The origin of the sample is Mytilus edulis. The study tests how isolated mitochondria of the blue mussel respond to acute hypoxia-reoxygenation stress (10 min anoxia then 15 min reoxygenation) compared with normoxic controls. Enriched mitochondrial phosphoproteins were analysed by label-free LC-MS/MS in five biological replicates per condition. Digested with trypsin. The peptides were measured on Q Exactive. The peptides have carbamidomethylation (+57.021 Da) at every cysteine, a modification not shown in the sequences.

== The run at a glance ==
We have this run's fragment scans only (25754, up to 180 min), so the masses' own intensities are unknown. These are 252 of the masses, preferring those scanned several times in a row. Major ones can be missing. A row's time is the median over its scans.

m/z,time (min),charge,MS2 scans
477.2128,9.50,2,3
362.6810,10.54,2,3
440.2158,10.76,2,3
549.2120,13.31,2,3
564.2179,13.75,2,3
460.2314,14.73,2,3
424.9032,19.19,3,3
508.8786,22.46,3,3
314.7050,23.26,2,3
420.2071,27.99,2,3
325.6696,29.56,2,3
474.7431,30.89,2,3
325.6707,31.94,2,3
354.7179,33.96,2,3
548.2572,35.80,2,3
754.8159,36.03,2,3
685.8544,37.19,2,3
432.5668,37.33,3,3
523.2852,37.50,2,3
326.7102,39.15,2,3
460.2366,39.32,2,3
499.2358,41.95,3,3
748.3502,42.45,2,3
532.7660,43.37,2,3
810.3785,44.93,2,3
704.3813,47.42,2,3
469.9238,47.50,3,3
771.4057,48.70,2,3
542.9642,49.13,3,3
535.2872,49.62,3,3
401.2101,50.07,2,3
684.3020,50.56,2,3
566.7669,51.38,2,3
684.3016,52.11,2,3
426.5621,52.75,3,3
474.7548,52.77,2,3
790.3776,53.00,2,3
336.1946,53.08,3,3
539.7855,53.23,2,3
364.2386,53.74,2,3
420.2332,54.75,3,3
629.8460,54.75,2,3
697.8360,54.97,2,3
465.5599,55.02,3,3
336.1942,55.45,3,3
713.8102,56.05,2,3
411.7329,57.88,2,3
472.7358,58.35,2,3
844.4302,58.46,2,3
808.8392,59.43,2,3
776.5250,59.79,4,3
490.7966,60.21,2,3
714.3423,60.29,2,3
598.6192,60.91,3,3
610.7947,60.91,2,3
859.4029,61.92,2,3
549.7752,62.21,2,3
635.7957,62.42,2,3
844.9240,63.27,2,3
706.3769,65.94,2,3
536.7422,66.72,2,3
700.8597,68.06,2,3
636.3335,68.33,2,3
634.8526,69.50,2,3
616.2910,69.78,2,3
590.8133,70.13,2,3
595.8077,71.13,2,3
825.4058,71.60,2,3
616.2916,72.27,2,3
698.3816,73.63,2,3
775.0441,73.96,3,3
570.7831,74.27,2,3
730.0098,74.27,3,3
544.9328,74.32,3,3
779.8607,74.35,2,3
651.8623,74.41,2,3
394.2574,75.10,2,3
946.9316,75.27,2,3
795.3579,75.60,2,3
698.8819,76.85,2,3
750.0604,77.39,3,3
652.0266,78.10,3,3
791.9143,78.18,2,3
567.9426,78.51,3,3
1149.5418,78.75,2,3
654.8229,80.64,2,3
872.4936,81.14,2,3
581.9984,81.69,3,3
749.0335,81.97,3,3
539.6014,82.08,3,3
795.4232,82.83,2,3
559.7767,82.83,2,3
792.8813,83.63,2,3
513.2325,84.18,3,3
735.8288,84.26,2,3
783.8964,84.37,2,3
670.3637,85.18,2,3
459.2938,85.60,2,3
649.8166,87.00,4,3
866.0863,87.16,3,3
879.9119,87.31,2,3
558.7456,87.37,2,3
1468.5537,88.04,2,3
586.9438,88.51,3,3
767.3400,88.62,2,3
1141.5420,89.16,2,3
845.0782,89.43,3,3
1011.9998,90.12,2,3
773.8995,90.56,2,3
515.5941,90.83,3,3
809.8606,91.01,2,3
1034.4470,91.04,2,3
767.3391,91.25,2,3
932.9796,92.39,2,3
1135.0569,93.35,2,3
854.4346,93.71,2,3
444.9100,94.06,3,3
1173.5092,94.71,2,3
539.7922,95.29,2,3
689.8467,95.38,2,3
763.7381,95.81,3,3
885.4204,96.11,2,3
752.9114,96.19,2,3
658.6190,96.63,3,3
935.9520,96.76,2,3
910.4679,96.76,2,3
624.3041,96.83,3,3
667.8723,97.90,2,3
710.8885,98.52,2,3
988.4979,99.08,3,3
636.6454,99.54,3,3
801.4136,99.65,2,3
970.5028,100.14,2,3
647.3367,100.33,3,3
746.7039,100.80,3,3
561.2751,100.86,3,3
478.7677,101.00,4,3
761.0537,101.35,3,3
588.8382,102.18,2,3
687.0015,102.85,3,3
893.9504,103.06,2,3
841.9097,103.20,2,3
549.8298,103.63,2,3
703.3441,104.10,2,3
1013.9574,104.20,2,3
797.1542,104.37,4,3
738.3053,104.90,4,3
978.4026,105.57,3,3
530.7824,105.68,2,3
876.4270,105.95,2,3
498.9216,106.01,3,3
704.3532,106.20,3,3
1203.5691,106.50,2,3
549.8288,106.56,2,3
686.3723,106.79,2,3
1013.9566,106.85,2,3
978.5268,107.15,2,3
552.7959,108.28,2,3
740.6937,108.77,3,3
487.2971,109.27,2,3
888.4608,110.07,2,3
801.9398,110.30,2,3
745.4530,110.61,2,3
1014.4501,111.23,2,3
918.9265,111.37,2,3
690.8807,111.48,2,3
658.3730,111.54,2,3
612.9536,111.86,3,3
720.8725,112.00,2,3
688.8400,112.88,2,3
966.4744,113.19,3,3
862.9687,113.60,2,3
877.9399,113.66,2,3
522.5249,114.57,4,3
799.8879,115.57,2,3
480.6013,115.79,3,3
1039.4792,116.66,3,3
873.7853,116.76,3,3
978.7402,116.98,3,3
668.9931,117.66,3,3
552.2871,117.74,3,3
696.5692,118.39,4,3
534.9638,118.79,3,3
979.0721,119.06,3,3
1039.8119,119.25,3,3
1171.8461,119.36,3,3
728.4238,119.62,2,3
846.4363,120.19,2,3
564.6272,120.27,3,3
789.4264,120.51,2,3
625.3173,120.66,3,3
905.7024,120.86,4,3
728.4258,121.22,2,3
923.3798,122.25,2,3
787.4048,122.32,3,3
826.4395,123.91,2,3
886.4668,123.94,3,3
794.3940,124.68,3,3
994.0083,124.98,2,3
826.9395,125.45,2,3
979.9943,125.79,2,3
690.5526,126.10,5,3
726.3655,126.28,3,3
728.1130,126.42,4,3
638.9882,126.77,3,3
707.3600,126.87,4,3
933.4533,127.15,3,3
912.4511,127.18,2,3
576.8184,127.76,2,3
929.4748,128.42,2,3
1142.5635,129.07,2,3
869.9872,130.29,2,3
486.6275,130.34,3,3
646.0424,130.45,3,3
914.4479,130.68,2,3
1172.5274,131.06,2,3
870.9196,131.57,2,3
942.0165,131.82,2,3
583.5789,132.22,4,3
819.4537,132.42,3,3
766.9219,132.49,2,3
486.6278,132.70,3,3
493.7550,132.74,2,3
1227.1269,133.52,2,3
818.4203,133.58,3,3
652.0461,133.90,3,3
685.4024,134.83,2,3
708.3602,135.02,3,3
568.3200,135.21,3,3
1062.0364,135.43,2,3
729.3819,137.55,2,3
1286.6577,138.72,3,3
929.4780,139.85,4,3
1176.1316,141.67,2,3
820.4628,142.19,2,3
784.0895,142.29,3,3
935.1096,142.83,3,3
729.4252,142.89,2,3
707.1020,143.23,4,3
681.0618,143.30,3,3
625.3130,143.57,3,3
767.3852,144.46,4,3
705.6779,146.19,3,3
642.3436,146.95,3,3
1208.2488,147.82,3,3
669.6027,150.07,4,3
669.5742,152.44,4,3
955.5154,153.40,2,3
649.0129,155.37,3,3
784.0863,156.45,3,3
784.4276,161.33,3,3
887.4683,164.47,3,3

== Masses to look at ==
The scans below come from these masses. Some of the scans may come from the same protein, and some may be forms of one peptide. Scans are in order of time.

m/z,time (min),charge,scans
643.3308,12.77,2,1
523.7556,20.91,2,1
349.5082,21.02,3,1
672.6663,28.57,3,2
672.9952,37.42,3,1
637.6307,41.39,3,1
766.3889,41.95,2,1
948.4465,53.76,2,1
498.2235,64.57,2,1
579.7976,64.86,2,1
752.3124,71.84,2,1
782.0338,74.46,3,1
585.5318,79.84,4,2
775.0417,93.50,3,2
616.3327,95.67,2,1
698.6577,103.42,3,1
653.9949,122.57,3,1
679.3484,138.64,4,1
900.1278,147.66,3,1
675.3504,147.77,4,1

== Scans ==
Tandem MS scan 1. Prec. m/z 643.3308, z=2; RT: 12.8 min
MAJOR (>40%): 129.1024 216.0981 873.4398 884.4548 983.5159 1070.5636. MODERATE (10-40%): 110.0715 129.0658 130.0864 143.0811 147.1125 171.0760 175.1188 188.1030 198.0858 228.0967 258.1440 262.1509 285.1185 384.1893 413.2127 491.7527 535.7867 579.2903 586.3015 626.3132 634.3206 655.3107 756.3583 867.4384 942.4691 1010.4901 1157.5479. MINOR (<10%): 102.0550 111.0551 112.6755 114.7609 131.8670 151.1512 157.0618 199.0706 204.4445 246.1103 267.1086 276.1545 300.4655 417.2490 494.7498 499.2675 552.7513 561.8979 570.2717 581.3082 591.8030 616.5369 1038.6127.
Putative IDs: {"NTSVSLRDHEK": "98%"}
Protein: FARP2 (MEDL_32706, A0A8S3SE99)
Peak identities:
- y1, 147.1125
- y2, 276.1545
- y3, 413.2127
- y7, 884.4548
- y8, 983.5159
- y9, 1070.5636
- y9(2+), 535.7867
- y10(2+), 586.3015
- b2, 216.0981
- b8, 873.4398
- b9, 1010.4901
- b10(2+), 570.2717
- y1-H2O, 129.1024
- y1-NH3, 130.0864
- y2-H2O, 258.1440
- y7-NH3, 867.4384
- b2-H2O, 198.0858
- b2-NH3, 199.0706
- b3-H2O, 285.1185
- b4-H2O, 384.1893
- a2, 188.1030
- p-H2O(2+), 634.3206
- int HE, 267.1086
- immonium E, 102.0550
- immonium H, 110.0715

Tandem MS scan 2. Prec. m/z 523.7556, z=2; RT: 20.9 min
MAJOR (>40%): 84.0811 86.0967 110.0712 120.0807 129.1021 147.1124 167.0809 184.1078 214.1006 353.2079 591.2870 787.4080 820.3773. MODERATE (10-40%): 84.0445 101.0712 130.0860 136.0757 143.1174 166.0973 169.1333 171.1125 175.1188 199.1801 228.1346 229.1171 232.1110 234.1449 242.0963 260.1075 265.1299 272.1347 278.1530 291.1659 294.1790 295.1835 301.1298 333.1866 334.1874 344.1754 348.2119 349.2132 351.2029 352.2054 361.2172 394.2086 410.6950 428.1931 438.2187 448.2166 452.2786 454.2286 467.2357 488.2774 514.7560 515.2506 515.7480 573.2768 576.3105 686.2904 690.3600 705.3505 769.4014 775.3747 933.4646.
Putative IDs: {"QMPVHYGSK": "99%"}
Protein: 2-oxoisovalerate dehydrogenase subunit alpha (MEDL_18244, A0A8S3R720)
Peak identities:
- y1, 147.1124
- y2, 234.1449
- y3, 291.1659
- y4, 454.2286
- y5, 591.2870
- y6, 690.3600
- y7, 787.4080
- y7(2+), 394.2086
- b2, 260.1075
- y1-H2O, 129.1021
- y1-NH3, 130.0860
- y5-H2O, 573.2768
- y7-H2O, 769.4014
- b2-H2O, 242.0963
- b4-H2O, 438.2187
- a1, 101.0712
- a2, 232.1110
- p-H2O(2+), 514.7560
- int PVH, 334.1874
- immonium Q-NH3, 84.0445
- immonium K-NH3, 84.0811
- immonium H, 110.0712
- immonium Y, 136.0757

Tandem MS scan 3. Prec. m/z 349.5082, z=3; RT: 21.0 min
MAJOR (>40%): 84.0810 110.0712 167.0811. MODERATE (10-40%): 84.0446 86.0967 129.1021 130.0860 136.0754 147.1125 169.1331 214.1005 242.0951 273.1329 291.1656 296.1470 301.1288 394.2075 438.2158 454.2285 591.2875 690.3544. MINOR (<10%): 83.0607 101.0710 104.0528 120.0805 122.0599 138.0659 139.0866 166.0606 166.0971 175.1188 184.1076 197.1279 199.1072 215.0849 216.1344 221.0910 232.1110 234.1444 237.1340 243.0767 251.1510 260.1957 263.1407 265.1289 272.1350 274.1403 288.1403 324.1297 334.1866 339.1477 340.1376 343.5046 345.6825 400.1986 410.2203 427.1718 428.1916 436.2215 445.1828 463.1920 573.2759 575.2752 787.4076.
The same neutral mass as scan 2, at another charge and at about the same time. The peaks in common include that scan's y1, y2, y3, y4, y5, y6, y7 and y7(2+).
Putative IDs: {"QMPVHYGSK": "99%"}
Protein: 2-oxoisovalerate dehydrogenase subunit alpha (MEDL_18244, A0A8S3R720)
Peak identities:
- y1, 147.1125
- y2, 234.1444
- y3, 291.1656
- y4, 454.2285
- y5, 591.2875
- y5(2+), 296.1470
- y6, 690.3544
- y6(2+), 345.6825
- y7, 787.4076
- y7(2+), 394.2075
- y7(3+), 263.1407
- y1-H2O, 129.1021
- y1-NH3, 130.0860
- y2-H2O, 216.1344
- y3-NH3, 274.1403
- y4-H2O, 436.2215
- y5-H2O, 573.2759
- b2-H2O, 242.0951
- b2-NH3, 243.0767
- b3-H2O, 339.1477
- b4-H2O, 438.2158
- b5-H2O, 575.2752
- b5-H2O(2+), 288.1403
- a1, 101.0710
- a2, 232.1110
- p-H2O(3+), 343.5046
- int PV-CO, 169.1331
- int PV, 197.1279
- int YG, 221.0910
- int VH, 237.1340
- int HY-CO, 273.1329
- int HY, 301.1288
- int PVH, 334.1866
- int VHY, 400.1986
- int HYGS, 445.1828
- immonium Q-NH3, 84.0446
- immonium K-NH3, 84.0810
- immonium M, 104.0528
- immonium H, 110.0712
- immonium Y, 136.0754

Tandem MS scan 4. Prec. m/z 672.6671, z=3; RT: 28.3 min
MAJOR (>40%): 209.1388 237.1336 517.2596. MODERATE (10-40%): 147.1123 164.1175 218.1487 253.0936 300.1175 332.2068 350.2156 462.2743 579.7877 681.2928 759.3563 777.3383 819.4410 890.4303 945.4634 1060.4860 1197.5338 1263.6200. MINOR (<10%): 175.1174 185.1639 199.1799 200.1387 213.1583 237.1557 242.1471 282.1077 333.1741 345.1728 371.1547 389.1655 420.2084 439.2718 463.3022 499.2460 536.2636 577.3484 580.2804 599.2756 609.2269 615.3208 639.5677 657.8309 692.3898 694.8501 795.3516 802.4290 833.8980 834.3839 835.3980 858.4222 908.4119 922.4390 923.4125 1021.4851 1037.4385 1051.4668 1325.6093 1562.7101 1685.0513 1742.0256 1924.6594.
Putative IDs: {"HVIINNGAHDSVGGQPSDAK": "99%"}
Protein: 2-hydroxyacyl-CoA lyase 2 (MEDL_24594, A0A8S3RW58)
Peak identities:
- y1, 147.1123
- y2, 218.1487
- y3, 333.1741
- y4, 420.2084
- y5, 517.2596
- y8, 759.3563
- y9, 858.4222
- y10, 945.4634
- y11, 1060.4860
- y12, 1197.5338
- y12(2+), 599.2756
- y14, 1325.6093
- y16(2+), 777.3383
- y17(2+), 833.8980
- y18(2+), 890.4303
- b2, 237.1336
- b3, 350.2156
- b4, 463.3022
- b5, 577.3484
- b8, 819.4410
- b10(2+), 536.2636
- b11(2+), 579.7877
- b13(2+), 657.8309
- y2-H2O, 200.1387
- y5-H2O, 499.2460
- b3-H2O, 332.2068
- b8-NH3, 802.4290
- a2, 209.1388
- int VI-CO, 185.1639
- int VI, 213.1583
- int HD, 253.0936
- int PSD-H2O, 282.1077
- int PSD, 300.1175
- int PSDA, 371.1547

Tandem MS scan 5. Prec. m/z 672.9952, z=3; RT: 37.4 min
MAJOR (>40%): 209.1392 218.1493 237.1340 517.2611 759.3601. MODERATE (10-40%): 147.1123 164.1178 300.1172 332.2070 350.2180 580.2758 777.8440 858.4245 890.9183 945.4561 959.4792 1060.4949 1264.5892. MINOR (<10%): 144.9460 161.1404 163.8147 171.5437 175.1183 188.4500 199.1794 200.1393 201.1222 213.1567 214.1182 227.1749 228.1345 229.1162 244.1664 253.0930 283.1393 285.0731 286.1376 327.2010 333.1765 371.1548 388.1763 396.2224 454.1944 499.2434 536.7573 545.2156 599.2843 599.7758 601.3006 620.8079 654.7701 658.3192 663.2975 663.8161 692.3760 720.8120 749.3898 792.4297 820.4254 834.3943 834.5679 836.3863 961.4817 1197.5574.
Against scan 4, the neutral mass is about 0.98 Da heavier. Shared peaks include that scan's y3, y5, y8, y9, y10, y11, y12 and y12(2+). Moved by the same mass, divided by the ion's charge: that scan's b8 to 820.4254, b10(2+) to 536.7573, b11(2+) to 580.2758, b13(2+) to 658.3192, y16(2+) to 777.8440.
Putative IDs: {"HVIINN(deam)GAHDSVGGQPSDAK": "95%"}
Protein: 2-hydroxyacyl-CoA lyase 2 (MEDL_24594, A0A8S3RW58)
Peak identities:
- y1, 147.1123
- y2, 218.1493
- y3, 333.1765
- y5, 517.2611
- y8, 759.3601
- y9, 858.4245
- y10, 945.4561
- y11, 1060.4949
- y12, 1197.5574
- y12(2+), 599.2843
- y14(2+), 663.2975
- y15(2+), 720.8120
- y16(2+), 777.8440
- y17(2+), 834.3943
- y18(2+), 890.9183
- b2, 237.1340
- b3, 350.2180
- b6, 692.3760
- b7, 749.3898
- b8, 820.4254
- b10(2+), 536.7573
- b11(2+), 580.2758
- b13(2+), 658.3192
- y2-H2O, 200.1393
- y2-NH3, 201.1222
- y5-H2O, 499.2434
- b3-H2O, 332.2070
- b12-H2O(2+), 620.8079
- a2, 209.1392
- a8, 792.4297
- int II-CO, 199.1794
- int VGG, 214.1182
- int II, 227.1749
- int IN, 228.1345
- int HD, 253.0930
- int GQP, 283.1393
- int PSD, 300.1172
- int PSDA, 371.1548

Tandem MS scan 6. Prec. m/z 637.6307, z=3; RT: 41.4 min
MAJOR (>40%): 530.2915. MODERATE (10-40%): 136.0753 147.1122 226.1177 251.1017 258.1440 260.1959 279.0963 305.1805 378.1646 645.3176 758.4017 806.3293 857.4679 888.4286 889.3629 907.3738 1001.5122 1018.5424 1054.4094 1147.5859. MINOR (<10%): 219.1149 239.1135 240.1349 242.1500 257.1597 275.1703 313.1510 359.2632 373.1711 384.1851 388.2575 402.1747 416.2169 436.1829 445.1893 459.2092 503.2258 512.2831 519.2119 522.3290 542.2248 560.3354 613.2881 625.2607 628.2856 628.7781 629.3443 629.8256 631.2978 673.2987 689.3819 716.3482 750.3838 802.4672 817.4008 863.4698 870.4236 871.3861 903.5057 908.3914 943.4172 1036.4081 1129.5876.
Putative IDs: {"YTHTSTDTM(ox)VIDPQSAK": "99%"}
Protein: Copper transport protein (MEDL_20591, A0A8S3RHI6)
Peak identities:
- y1, 147.1122
- y3, 305.1805
- y5, 530.2915
- y6, 645.3176
- y7, 758.4017
- y8, 857.4679
- b3, 402.1747
- b4, 503.2258
- b7, 806.3293
- b8, 907.3738
- b9, 1054.4094
- y4-NH3, 416.2169
- y5-H2O, 512.2831
- y6-NH3, 628.2856
- b8-H2O, 889.3629
- b8-H2O(2+), 445.1893
- b9-H2O, 1036.4081
- int PQ, 226.1177
- int TH, 239.1135
- int PQS, 313.1510
- int PQSA, 384.1851
- immonium Y, 136.0753
Another precursor seems to contribute: KEDTLETAIQK/2 at m/z 638.34, with b2 258.1440, y2 275.1703, b3 373.1711, y5 560.3354, y6 689.3819, b6 716.3482, y7 802.4672, b8 888.4286, y8 903.5057, b9 1001.5122, y9 1018.5424, y10 1147.5859

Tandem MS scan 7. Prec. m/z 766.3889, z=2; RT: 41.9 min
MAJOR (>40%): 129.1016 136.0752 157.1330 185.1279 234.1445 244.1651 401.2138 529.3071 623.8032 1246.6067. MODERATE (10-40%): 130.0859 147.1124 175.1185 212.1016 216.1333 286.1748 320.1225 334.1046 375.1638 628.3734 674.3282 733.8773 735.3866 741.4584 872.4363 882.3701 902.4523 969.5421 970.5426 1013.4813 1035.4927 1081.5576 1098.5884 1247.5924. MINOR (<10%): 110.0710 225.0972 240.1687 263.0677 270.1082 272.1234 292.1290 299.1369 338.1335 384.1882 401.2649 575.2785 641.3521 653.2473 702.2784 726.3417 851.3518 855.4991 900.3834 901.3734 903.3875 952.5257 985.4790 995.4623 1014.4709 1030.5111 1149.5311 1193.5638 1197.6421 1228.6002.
Putative IDs: {"ALTPNYHSEATISK": "99%"}
Protein: Copper transport protein (MEDL_20591, A0A8S3RHI6)
Peak identities:
- y1, 147.1124
- y2, 234.1445
- y7, 735.3866
- y8, 872.4363
- y10(2+), 575.2785
- y11, 1246.6067
- y11(2+), 623.8032
- y12(2+), 674.3282
- b2, 185.1279
- b3, 286.1748
- y1-H2O, 129.1016
- y1-NH3, 130.0859
- y2-H2O, 216.1333
- y11-H2O, 1228.6002
- b9-H2O, 995.4623
- a2, 157.1330
- int PN, 212.1016
- int HS, 225.0972
- int PNY, 375.1638
- immonium H, 110.0710
- immonium Y, 136.0752

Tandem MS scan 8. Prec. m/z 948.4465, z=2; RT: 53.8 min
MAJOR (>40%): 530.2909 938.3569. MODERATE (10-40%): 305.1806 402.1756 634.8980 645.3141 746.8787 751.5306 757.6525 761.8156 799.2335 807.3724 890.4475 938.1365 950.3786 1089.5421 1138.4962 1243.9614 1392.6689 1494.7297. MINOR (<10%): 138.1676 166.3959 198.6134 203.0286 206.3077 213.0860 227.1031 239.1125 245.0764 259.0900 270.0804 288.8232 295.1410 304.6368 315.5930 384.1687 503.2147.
Putative IDs: {"YTHTSTDTMVIDPQSAK picked at isotope +1": "90%"}
Protein: Copper transport protein (MEDL_20591, A0A8S3RHI6)
Peak identities:
- y3, 305.1806
- y5, 530.2909
- y6, 645.3141
- y10, 1089.5421
- y13, 1392.6689
- b3, 402.1756
- y15-NH3(2+), 807.3724
- b3-H2O, 384.1687

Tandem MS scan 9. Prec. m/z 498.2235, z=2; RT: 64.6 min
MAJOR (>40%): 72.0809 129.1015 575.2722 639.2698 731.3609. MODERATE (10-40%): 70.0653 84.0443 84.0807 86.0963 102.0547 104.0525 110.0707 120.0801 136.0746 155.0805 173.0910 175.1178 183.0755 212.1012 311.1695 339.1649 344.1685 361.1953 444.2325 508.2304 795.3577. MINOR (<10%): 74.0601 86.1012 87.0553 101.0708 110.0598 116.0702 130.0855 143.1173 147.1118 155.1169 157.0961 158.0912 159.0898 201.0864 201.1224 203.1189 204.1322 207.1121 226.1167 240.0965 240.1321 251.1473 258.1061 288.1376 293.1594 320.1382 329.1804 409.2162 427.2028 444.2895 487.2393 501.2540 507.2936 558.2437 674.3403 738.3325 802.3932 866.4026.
Putative IDs: {"EAGVMM(ox)WR": "99%"}
Protein: 2-oxoisovalerate dehydrogenase subunit alpha (MEDL_18244, A0A8S3R720)
Peak identities:
- y1, 175.1178
- y2, 361.1953
- y3, 508.2304
- y4, 639.2698
- y4(2+), 320.1382
- y5, 738.3325
- y6, 795.3577
- y7, 866.4026
- b2, 201.0864
- b3, 258.1061
- y1-NH3, 158.0912
- y2-NH3, 344.1685
- y3-CH4SO, 444.2325
- y4-CH4SO, 575.2722
- y4-CH4SO(2+), 288.1376
- y5-CH4SO, 674.3403
- y6-CH4SO, 731.3609
- y7-CH4SO, 802.3932
- b2-H2O, 183.0755
- b3-H2O, 240.0965
- b4-H2O, 339.1649
- a1, 102.0547
- a2, 173.0910
- int GV-CO, 129.1015
- int GV, 157.0961
- immonium V, 72.0809
- immonium E-H2O, 84.0443
- immonium M, 104.0525
- immonium W, 159.0898

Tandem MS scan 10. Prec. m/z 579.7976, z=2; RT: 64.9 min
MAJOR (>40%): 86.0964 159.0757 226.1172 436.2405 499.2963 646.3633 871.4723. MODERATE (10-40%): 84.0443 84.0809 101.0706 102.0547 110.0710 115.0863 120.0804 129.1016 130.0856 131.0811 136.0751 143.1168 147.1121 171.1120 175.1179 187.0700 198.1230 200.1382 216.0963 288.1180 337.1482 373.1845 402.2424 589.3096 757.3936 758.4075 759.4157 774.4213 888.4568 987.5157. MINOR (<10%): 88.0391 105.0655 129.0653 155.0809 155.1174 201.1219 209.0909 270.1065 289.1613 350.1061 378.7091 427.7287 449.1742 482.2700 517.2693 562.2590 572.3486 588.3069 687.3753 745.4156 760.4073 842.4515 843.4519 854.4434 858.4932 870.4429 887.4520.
Putative IDs: {"TGEPQFPLNR": "99%"}
Protein: 2-hydroxyacyl-CoA lyase 2 (MEDL_24594, A0A8S3RW58)
Peak identities:
- y1, 175.1179
- y2, 289.1613
- y3, 402.2424
- y4, 499.2963
- y5, 646.3633
- y6, 774.4213
- y7, 871.4723
- y7(2+), 436.2405
- b2, 159.0757
- b3, 288.1180
- y4-NH3, 482.2700
- y6-NH3, 757.3936
- y7-NH3, 854.4434
- y7-NH3(2+), 427.7287
- b3-H2O, 270.1065
- a2, 131.0811
- int GE, 187.0700
- int PQ-CO, 198.1230
- int PQ, 226.1172
- int PQF, 373.1845
- immonium E-H2O, 84.0443
- immonium L/I, 86.0964
- immonium Q, 101.0706
- immonium E, 102.0547
- immonium F, 120.0804
Another precursor seems to contribute: AVVEGIADQVR/2 at m/z 578.82, with b2 171.1120, y4 517.2693, y5 588.3069, y7 758.4075, y8 887.4520

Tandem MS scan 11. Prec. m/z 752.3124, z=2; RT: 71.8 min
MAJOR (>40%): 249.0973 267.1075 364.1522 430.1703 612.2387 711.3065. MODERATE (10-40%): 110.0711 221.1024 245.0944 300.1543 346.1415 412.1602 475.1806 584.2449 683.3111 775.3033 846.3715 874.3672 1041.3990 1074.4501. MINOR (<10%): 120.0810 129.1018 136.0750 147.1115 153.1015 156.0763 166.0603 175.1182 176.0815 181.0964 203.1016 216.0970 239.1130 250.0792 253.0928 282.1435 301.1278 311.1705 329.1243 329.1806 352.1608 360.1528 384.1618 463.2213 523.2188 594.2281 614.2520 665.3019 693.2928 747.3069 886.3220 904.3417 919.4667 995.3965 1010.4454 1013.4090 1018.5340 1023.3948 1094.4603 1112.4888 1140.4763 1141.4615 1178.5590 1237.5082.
Putative IDs: {"EHYPFDDHVPM(ox)T": "99%"}
Protein: 2-oxoisovalerate dehydrogenase subunit alpha (MEDL_18244, A0A8S3R720)
Peak identities:
- y3, 364.1522
- y4, 463.2213
- y9, 1074.4501
- b2, 267.1075
- b3, 430.1703
- b7, 904.3417
- b8, 1041.3990
- b9, 1140.4763
- y2-CH4SO, 203.1016
- y3-CH4SO, 300.1543
- y3-H2O, 346.1415
- b2-H2O, 249.0973
- b3-H2O, 412.1602
- b8-H2O, 1023.3948
- a2, 239.1130
- a8, 1013.4090
- int PM(ox), 245.0944
- int DH, 253.0928
- int HY, 301.1278
- int DHV, 352.1608
- int PFD, 360.1528
- int PFDD, 475.1806
- int YPFD, 523.2188
- int PFDDH, 612.2387
- int PFDDHV, 711.3065
- immonium H, 110.0711
- immonium F, 120.0810
- immonium Y, 136.0750

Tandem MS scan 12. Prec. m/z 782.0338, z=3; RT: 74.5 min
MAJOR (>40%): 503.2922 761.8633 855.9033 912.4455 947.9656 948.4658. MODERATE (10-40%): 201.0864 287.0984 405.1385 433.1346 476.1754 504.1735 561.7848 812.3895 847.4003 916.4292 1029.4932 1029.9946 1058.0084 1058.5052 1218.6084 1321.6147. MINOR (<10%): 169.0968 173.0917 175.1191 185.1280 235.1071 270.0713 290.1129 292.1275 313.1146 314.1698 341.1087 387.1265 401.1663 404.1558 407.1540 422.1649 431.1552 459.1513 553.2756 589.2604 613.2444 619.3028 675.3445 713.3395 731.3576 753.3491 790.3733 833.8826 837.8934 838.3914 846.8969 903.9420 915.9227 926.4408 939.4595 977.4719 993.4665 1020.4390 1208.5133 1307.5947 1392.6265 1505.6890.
Putative IDs: {"NN(deam)GYAISTPTSDQYRGDGIASR": "95%"}
Protein: 2-oxoisovalerate dehydrogenase subunit alpha (MEDL_18244, A0A8S3R720)
Peak identities:
- y1, 175.1191
- y5, 503.2922
- y7, 675.3445
- y10(2+), 561.7848
- y11(2+), 619.3028
- y13(2+), 713.3395
- y14(2+), 761.8633
- y15(2+), 812.3895
- y16(2+), 855.9033
- y17(2+), 912.4455
- y18(2+), 947.9656
- y19(2+), 1029.4932
- y20(2+), 1058.0084
- b3, 287.0984
- y9-NH3, 977.4719
- y10-NH3(2+), 553.2756
- y12-NH3, 1307.5947
- y14-NH3, 1505.6890
- y14-NH3(2+), 753.3491
- y16-H2O(2+), 846.8969
- y16-NH3(2+), 847.4003
- y17-NH3(2+), 903.9420
- y18-NH3(2+), 939.4595
- b3-NH3, 270.0713
- b4-NH3, 433.1346
- b5-NH3, 504.1735
- int AI, 185.1280
- int YA, 235.1071
- int QY, 292.1275
- int PTSD, 401.1663
- int DQY, 407.1540
- y18(2+) iso1, 948.4658
- y19(2+) iso1, 1029.9946
- y20(2+) iso1, 1058.5052

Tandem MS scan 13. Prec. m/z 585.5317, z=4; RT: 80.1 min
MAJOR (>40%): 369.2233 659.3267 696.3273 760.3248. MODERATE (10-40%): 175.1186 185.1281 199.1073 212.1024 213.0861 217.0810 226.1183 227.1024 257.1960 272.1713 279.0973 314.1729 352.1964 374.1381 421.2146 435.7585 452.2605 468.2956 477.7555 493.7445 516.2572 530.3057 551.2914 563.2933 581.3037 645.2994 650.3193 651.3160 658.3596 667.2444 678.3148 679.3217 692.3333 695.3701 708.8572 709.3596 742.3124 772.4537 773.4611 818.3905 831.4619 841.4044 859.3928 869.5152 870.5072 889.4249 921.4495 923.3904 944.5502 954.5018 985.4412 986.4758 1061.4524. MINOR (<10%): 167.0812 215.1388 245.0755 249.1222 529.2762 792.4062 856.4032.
Putative IDs: {"KKPNPEM(ox)LFTDVYDEM(ox)PPR": "99%"}
Protein: 2-oxoisovalerate dehydrogenase subunit alpha (MEDL_18244, A0A8S3R720)
Peak identities:
- y1, 175.1186
- y2, 272.1713
- y3, 369.2233
- y4, 516.2572
- y5, 645.2994
- y6, 760.3248
- y7, 923.3904
- b2, 257.1960
- b4, 468.2956
- b7(2+), 421.2146
- b8, 954.5018
- b8(2+), 477.7555
- b9(2+), 551.2914
- b11(2+), 659.3267
- b12(2+), 708.8572
- y3-NH3, 352.1964
- y4-CH4SO, 452.2605
- y5-CH4SO, 581.3037
- y6-CH4SO, 696.3273
- y6-H2O, 742.3124
- y7-CH4SO, 859.3928
- b11-H2O(2+), 650.3193
- int PEM(ox), 374.1381
- b12(2+) iso1, 709.3596

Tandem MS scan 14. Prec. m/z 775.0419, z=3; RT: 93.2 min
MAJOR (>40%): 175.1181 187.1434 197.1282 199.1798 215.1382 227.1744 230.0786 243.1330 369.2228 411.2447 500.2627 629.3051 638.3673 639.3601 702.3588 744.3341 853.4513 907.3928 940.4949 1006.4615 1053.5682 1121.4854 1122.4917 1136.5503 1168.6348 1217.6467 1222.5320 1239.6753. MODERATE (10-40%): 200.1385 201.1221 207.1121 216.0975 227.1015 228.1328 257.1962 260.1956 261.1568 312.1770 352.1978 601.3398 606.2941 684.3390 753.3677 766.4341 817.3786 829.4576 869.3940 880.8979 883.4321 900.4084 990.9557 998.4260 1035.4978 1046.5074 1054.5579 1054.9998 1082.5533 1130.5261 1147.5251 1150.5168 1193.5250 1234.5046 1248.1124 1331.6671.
Relative to scan 13, the neutral mass is about 15.99 Da lighter. Shared peaks include scan 13's b2, y1 and y3. Shifted by that mass: scan 13's y4 to 500.2627, y5 to 629.3051, y6 to 744.3341, y7 to 907.3928.
Putative IDs: {"KKPNPEM(ox)LFTDVYDEMPPR": "99%"}
Protein: 2-oxoisovalerate dehydrogenase subunit alpha (MEDL_18244, A0A8S3R720)
Peak identities:
- y1, 175.1181
- y3, 369.2228
- y4, 500.2627
- y5, 629.3051
- y6, 744.3341
- y7, 907.3928
- y8, 1006.4615
- y9, 1121.4854
- y10, 1222.5320
- b2, 257.1962
- y3-NH3, 352.1978
- y9 iso1, 1122.4917

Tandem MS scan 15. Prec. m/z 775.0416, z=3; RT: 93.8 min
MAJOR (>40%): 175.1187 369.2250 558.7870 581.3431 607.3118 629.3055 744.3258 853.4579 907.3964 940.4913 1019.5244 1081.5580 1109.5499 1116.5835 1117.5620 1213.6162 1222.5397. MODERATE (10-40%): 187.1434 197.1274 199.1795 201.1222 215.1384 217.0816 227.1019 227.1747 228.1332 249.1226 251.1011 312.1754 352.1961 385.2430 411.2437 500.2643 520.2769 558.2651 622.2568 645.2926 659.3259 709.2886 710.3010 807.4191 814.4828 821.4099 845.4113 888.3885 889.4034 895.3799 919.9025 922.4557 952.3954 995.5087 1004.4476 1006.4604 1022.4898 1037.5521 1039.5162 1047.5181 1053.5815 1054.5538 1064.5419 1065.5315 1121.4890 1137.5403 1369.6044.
The same precursor as scan 14. The peaks in common include scan 14's y3, y4, y5, y6, y7, y8, y9 and y10.
Putative IDs: {"KKPNPEM(ox)LFTDVYDEMPPR": "99%"}
Protein: 2-oxoisovalerate dehydrogenase subunit alpha (MEDL_18244, A0A8S3R720)
Peak identities:
- y1, 175.1187
- y3, 369.2250
- y4, 500.2643
- y5, 629.3055
- y6, 744.3258
- y7, 907.3964
- y8, 1006.4604
- y9, 1121.4890
- y10, 1222.5397
- y11, 1369.6044
- b11(2+), 659.3259
- y3-NH3, 352.1961
- y15-NH3(2+), 919.9025

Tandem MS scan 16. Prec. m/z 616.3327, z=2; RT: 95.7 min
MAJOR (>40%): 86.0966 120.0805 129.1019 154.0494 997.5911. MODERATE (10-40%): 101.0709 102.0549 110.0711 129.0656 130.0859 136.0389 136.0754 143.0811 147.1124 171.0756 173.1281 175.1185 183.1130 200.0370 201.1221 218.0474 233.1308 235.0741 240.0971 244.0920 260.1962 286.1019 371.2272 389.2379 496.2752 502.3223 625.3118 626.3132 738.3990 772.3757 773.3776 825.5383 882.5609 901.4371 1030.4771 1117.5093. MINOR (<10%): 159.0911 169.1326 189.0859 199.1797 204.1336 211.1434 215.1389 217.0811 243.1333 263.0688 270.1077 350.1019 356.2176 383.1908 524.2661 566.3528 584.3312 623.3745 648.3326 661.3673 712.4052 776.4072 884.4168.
Putative IDs: {"SM(ox)DGPLLLEIK": "99%"}
Protein: 2-hydroxyacyl-CoA lyase 2 (MEDL_24594, A0A8S3RW58)
Peak identities:
- y1, 147.1124
- y2, 260.1962
- y3, 389.2379
- y4, 502.3223
- y7, 825.5383
- y8, 882.5609
- y9, 997.5911
- b2, 235.0741
- b3, 350.1019
- y1-H2O, 129.1019
- y1-NH3, 130.0859
- y3-H2O, 371.2272
- b2-CH4SO, 171.0756
- b3-CH4SO, 286.1019
- p-CH4SO(2+), 584.3312
- int DGP, 270.1077
- int LLE, 356.2176
- int DGPL, 383.1908
- int PLLLE, 566.3528
- immonium L/I, 86.0966
- immonium E, 102.0549

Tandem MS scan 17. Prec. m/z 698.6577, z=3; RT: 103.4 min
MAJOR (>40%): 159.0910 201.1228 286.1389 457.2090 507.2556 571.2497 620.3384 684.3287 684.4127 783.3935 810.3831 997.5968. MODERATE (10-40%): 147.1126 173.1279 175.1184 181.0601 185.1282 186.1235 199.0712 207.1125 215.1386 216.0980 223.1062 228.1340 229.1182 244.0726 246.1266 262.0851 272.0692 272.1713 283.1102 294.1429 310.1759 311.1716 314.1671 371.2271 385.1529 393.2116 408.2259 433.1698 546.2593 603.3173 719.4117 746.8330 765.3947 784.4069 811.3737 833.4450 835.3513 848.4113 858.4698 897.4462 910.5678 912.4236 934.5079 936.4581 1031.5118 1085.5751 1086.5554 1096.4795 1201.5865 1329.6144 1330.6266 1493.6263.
Putative IDs: {"IGDIM(ox)SDSFNTNVLNM(ox)YK": "99%"}
Protein: FARP2 (MEDL_32706, A0A8S3SE99)
Peak identities:
- y1, 147.1126
- y2, 310.1759
- y3, 457.2090
- y4, 571.2497
- y5, 684.3287
- y6, 783.3935
- y7, 897.4462
- b3, 286.1389
- b5, 546.2593
- b8, 835.3513
- b10, 1096.4795
- y3-CH4SO, 393.2116
- y4-CH4SO, 507.2556
- y5-CH4SO, 620.3384
- y6-CH4SO, 719.4117
- y7-CH4SO, 833.4450
- y11-NH3, 1329.6144
- y11-NH3 iso1, 1330.6266

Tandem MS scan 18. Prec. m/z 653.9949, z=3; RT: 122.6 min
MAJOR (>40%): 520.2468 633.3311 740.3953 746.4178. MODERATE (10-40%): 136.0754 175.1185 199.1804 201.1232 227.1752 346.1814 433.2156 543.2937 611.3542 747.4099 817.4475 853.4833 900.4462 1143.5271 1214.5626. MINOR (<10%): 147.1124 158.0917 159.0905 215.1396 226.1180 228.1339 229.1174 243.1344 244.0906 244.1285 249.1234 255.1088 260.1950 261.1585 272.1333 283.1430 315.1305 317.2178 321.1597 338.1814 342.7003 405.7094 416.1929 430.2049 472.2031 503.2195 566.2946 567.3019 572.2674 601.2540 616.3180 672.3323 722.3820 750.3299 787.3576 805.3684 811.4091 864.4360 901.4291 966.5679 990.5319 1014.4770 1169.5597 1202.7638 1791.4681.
Putative IDs: {"DKWIEDLNEAIISSGNR": "99%"}
Protein: FARP2 (MEDL_32706, A0A8S3SE99)
Peak identities:
- y1, 175.1185
- y3, 346.1814
- y4, 433.2156
- y5, 520.2468
- y6, 633.3311
- y7, 746.4178
- y8, 817.4475
- b2, 244.1285
- b3, 430.2049
- b4, 543.2937
- b5, 672.3323
- b6, 787.3576
- b7, 900.4462
- b8, 1014.4770
- b9, 1143.5271
- b9(2+), 572.2674
- b10, 1214.5626
- y1-NH3, 158.0917
- y2-NH3, 272.1333
- y4-NH3, 416.1929
- y5-NH3, 503.2195
- b2-H2O, 226.1180
- int II-CO, 199.1804
- int IS, 201.1232
- int IE-CO, 215.1396
- int II, 227.1752
- int LN, 228.1339
- int DL, 229.1174
- int IE, 243.1344
- int NE, 244.0906
- int NEA, 315.1305
- int EDLN, 472.2031
- immonium W, 159.0905

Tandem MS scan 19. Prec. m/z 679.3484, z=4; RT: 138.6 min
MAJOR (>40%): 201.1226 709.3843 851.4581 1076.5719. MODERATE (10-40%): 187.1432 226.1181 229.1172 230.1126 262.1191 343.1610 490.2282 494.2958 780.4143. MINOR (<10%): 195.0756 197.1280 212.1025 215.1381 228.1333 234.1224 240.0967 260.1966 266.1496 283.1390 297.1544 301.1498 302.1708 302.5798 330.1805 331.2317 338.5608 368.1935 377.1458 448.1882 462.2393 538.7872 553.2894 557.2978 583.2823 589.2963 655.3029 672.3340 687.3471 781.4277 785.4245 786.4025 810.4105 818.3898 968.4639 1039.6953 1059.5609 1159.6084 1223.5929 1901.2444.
Putative IDs: {"DLNFVTISSTLATQM(ox)PQAAGSAYALK": "90%"}
Protein: 2-oxoisovalerate dehydrogenase subunit alpha (MEDL_18244, A0A8S3R720)
Peak identities:
- y2, 260.1966
- y3, 331.2317
- y4, 494.2958
- y7, 709.3843
- y8, 780.4143
- y9, 851.4581
- y11, 1076.5719
- y11(2+), 538.7872
- y12, 1223.5929
- b2, 229.1172
- b3, 343.1610
- b4, 490.2282
- b5, 589.2963
- y12-CH4SO, 1159.6084
- y16-NH3(2+), 810.4105
- b6-H2O, 672.3340
- b7-H2O, 785.4245
- b7-NH3, 786.4025
- a2, 201.1226
- int TI-CO, 187.1432
- int TI-H2O, 197.1280
- int TQ-H2O, 212.1025
- int TI, 215.1381
- int PQ, 226.1181
- int LN, 228.1333
- int TQ, 230.1126
- int NF-CO, 234.1224
- int NF, 262.1191
- int ATQ-H2O, 283.1390
- int PQA, 297.1544
- int ATQ, 301.1498
- int TIS, 302.1708
- int PQAA, 368.1935
- int TQM(ox), 377.1458

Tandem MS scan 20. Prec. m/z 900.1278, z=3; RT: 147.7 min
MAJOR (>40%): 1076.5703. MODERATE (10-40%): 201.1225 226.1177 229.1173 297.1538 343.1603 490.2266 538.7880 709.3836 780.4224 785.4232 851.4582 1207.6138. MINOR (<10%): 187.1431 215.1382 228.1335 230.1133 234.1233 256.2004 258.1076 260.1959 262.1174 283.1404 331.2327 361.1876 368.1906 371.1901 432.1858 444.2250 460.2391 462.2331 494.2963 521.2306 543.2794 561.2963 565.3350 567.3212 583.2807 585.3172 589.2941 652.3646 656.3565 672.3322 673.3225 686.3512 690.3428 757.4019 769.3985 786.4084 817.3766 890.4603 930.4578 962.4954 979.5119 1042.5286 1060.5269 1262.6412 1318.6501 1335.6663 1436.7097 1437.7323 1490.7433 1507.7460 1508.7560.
Relative to scan 19, the neutral mass is about 16.00 Da lighter. The peaks in common include scan 19's y2, y3, y4, y7, y8, y9, y11 and y11(2+). Shifted by that mass: that scan's y12 to 1207.6138.
Putative IDs: {"DLNFVTISSTLATQMPQAAGSAYALK": "99%"}
Protein: 2-oxoisovalerate dehydrogenase subunit alpha (MEDL_18244, A0A8S3R720)
Peak identities:
- y2, 260.1959
- y3, 331.2327
- y4, 494.2963
- y5, 565.3350
- y6, 652.3646
- y7, 709.3836
- y8, 780.4224
- y9, 851.4582
- y10, 979.5119
- y11, 1076.5703
- y11(2+), 538.7880
- y12, 1207.6138
- y13, 1335.6663
- y14, 1436.7097
- y15, 1507.7460
- b2, 229.1173
- b3, 343.1603
- b4, 490.2266
- b5, 589.2941
- b6, 690.3428
- b8, 890.4603
- y10-NH3, 962.4954
- y13-NH3, 1318.6501
- b6-H2O, 672.3322
- b6-NH3, 673.3225
- b7-H2O, 785.4232
- b7-NH3, 786.4084
- b10-H2O, 1060.5269
- a2, 201.1225
- a4, 462.2331
- int TI-CO, 187.1431
- int TI, 215.1382
- int PQ, 226.1177
- int LN, 228.1335
- int TQ, 230.1133
- int NF-CO, 234.1233
- int NF, 262.1174
- int PQA, 297.1538
- int NFV, 361.1876
- int PQAA, 368.1906
- int ATQM, 432.1858
- y15 iso1, 1508.7560

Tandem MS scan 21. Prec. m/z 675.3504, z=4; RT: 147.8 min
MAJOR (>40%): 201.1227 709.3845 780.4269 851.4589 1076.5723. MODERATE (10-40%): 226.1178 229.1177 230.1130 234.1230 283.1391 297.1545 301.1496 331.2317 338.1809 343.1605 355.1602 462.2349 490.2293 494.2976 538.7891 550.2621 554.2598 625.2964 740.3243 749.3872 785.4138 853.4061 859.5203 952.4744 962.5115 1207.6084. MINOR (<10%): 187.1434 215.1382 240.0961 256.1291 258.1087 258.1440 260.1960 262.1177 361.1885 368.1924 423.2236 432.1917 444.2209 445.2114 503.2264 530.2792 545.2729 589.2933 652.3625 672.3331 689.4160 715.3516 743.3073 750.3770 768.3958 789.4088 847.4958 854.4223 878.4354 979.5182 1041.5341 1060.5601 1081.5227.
The same neutral mass as scan 20, in a different charge state and at about the same time. Recurring here: scan 20's y6, y7, y8, y9, y10, y11, y11(2+) and y12.
Putative IDs: {"DLNFVTISSTLATQMPQAAGSAYALK": "99%"}
Protein: 2-oxoisovalerate dehydrogenase subunit alpha (MEDL_18244, A0A8S3R720)
Peak identities:
- y2, 260.1960
- y3, 331.2317
- y4, 494.2976
- y6, 652.3625
- y7, 709.3845
- y8, 780.4269
- y9, 851.4589
- y10, 979.5182
- y11, 1076.5723
- y11(2+), 538.7891
- y12, 1207.6084
- b2, 229.1177
- b3, 343.1605
- b4, 490.2293
- b5, 589.2933
- y11-NH3(2+), 530.2792
- b6-H2O, 672.3331
- b7-H2O, 785.4138
- a2, 201.1227
- a4, 462.2349
- int TI-CO, 187.1434
- int TI, 215.1382
- int PQ, 226.1178
- int TQ, 230.1130
- int NF-CO, 234.1230
- int NF, 262.1177
- int ATQ-H2O, 283.1391
- int PQA, 297.1545
- int ATQ, 301.1496
- int NFV, 361.1885
- int PQAA, 368.1924
- int ATQM, 432.1917

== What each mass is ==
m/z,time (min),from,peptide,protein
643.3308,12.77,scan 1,NTSVSLRDHEK,FARP2 (A0A8S3SE99)
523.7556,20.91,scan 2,QMPVHYGSK,2-oxoisovalerate dehydrogenase subunit alpha (A0A8S3R720)
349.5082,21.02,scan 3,QMPVHYGSK,2-oxoisovalerate dehydrogenase subunit alpha (A0A8S3R720)
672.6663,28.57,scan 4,HVIINNGAHDSVGGQPSDAK,2-hydroxyacyl-CoA lyase 2 (A0A8S3RW58)
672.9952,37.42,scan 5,HVIINN(deam)GAHDSVGGQPSDAK,2-hydroxyacyl-CoA lyase 2 (A0A8S3RW58)
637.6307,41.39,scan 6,YTHTSTDTM(ox)VIDPQSAK,Copper transport protein (A0A8S3RHI6)
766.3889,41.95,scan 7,ALTPNYHSEATISK,Copper transport protein (A0A8S3RHI6)
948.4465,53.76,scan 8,YTHTSTDTMVIDPQSAK picked at isotope +1,Copper transport protein (A0A8S3RHI6)
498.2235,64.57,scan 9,EAGVMM(ox)WR,2-oxoisovalerate dehydrogenase subunit alpha (A0A8S3R720)
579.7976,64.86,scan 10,TGEPQFPLNR,2-hydroxyacyl-CoA lyase 2 (A0A8S3RW58)
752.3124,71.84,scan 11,EHYPFDDHVPM(ox)T,2-oxoisovalerate dehydrogenase subunit alpha (A0A8S3R720)
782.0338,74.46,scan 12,NN(deam)GYAISTPTSDQYRGDGIASR,2-oxoisovalerate dehydrogenase subunit alpha (A0A8S3R720)
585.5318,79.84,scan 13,KKPNPEM(ox)LFTDVYDEM(ox)PPR,2-oxoisovalerate dehydrogenase subunit alpha (A0A8S3R720)
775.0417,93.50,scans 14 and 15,KKPNPEM(ox)LFTDVYDEMPPR,2-oxoisovalerate dehydrogenase subunit alpha (A0A8S3R720)
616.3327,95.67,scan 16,SM(ox)DGPLLLEIK,2-hydroxyacyl-CoA lyase 2 (A0A8S3RW58)
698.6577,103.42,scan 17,IGDIM(ox)SDSFNTNVLNM(ox)YK,FARP2 (A0A8S3SE99)
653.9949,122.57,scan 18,DKWIEDLNEAIISSGNR,FARP2 (A0A8S3SE99)
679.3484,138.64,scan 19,DLNFVTISSTLATQM(ox)PQAAGSAYALK,2-oxoisovalerate dehydrogenase subunit alpha (A0A8S3R720)
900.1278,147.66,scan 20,DLNFVTISSTLATQMPQAAGSAYALK,2-oxoisovalerate dehydrogenase subunit alpha (A0A8S3R720)
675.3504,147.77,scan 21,DLNFVTISSTLATQMPQAAGSAYALK,2-oxoisovalerate dehydrogenase subunit alpha (A0A8S3R720)

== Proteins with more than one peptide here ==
- Scans 1, 17 and 18: 3 peptides of FARP2 (MEDL_32706, A0A8S3SE99). These scans cover residues 160-177, 361-377 and 428-438 of its 555 residues.
- Scans 2, 3, 9, 11, 12, 13, 14, 15, 19, 20 and 21: 6 peptides of 2-oxoisovalerate dehydrogenase subunit alpha (MEDL_18244, A0A8S3R720). These scans cover residues 143-150, 173-207, 249-270, 383-401 and 418-429 of its 429 residues.
- Scans 4, 5, 10 and 16: 3 peptides of 2-hydroxyacyl-CoA lyase 2 (MEDL_24594, A0A8S3RW58). These scans cover residues 258-267, 364-383 and 420-430 of its 460 residues.
- Scans 6, 7 and 8: 2 peptides of Copper transport protein (MEDL_20591, A0A8S3RHI6). These scans cover residues 260-290 of its 396 residues.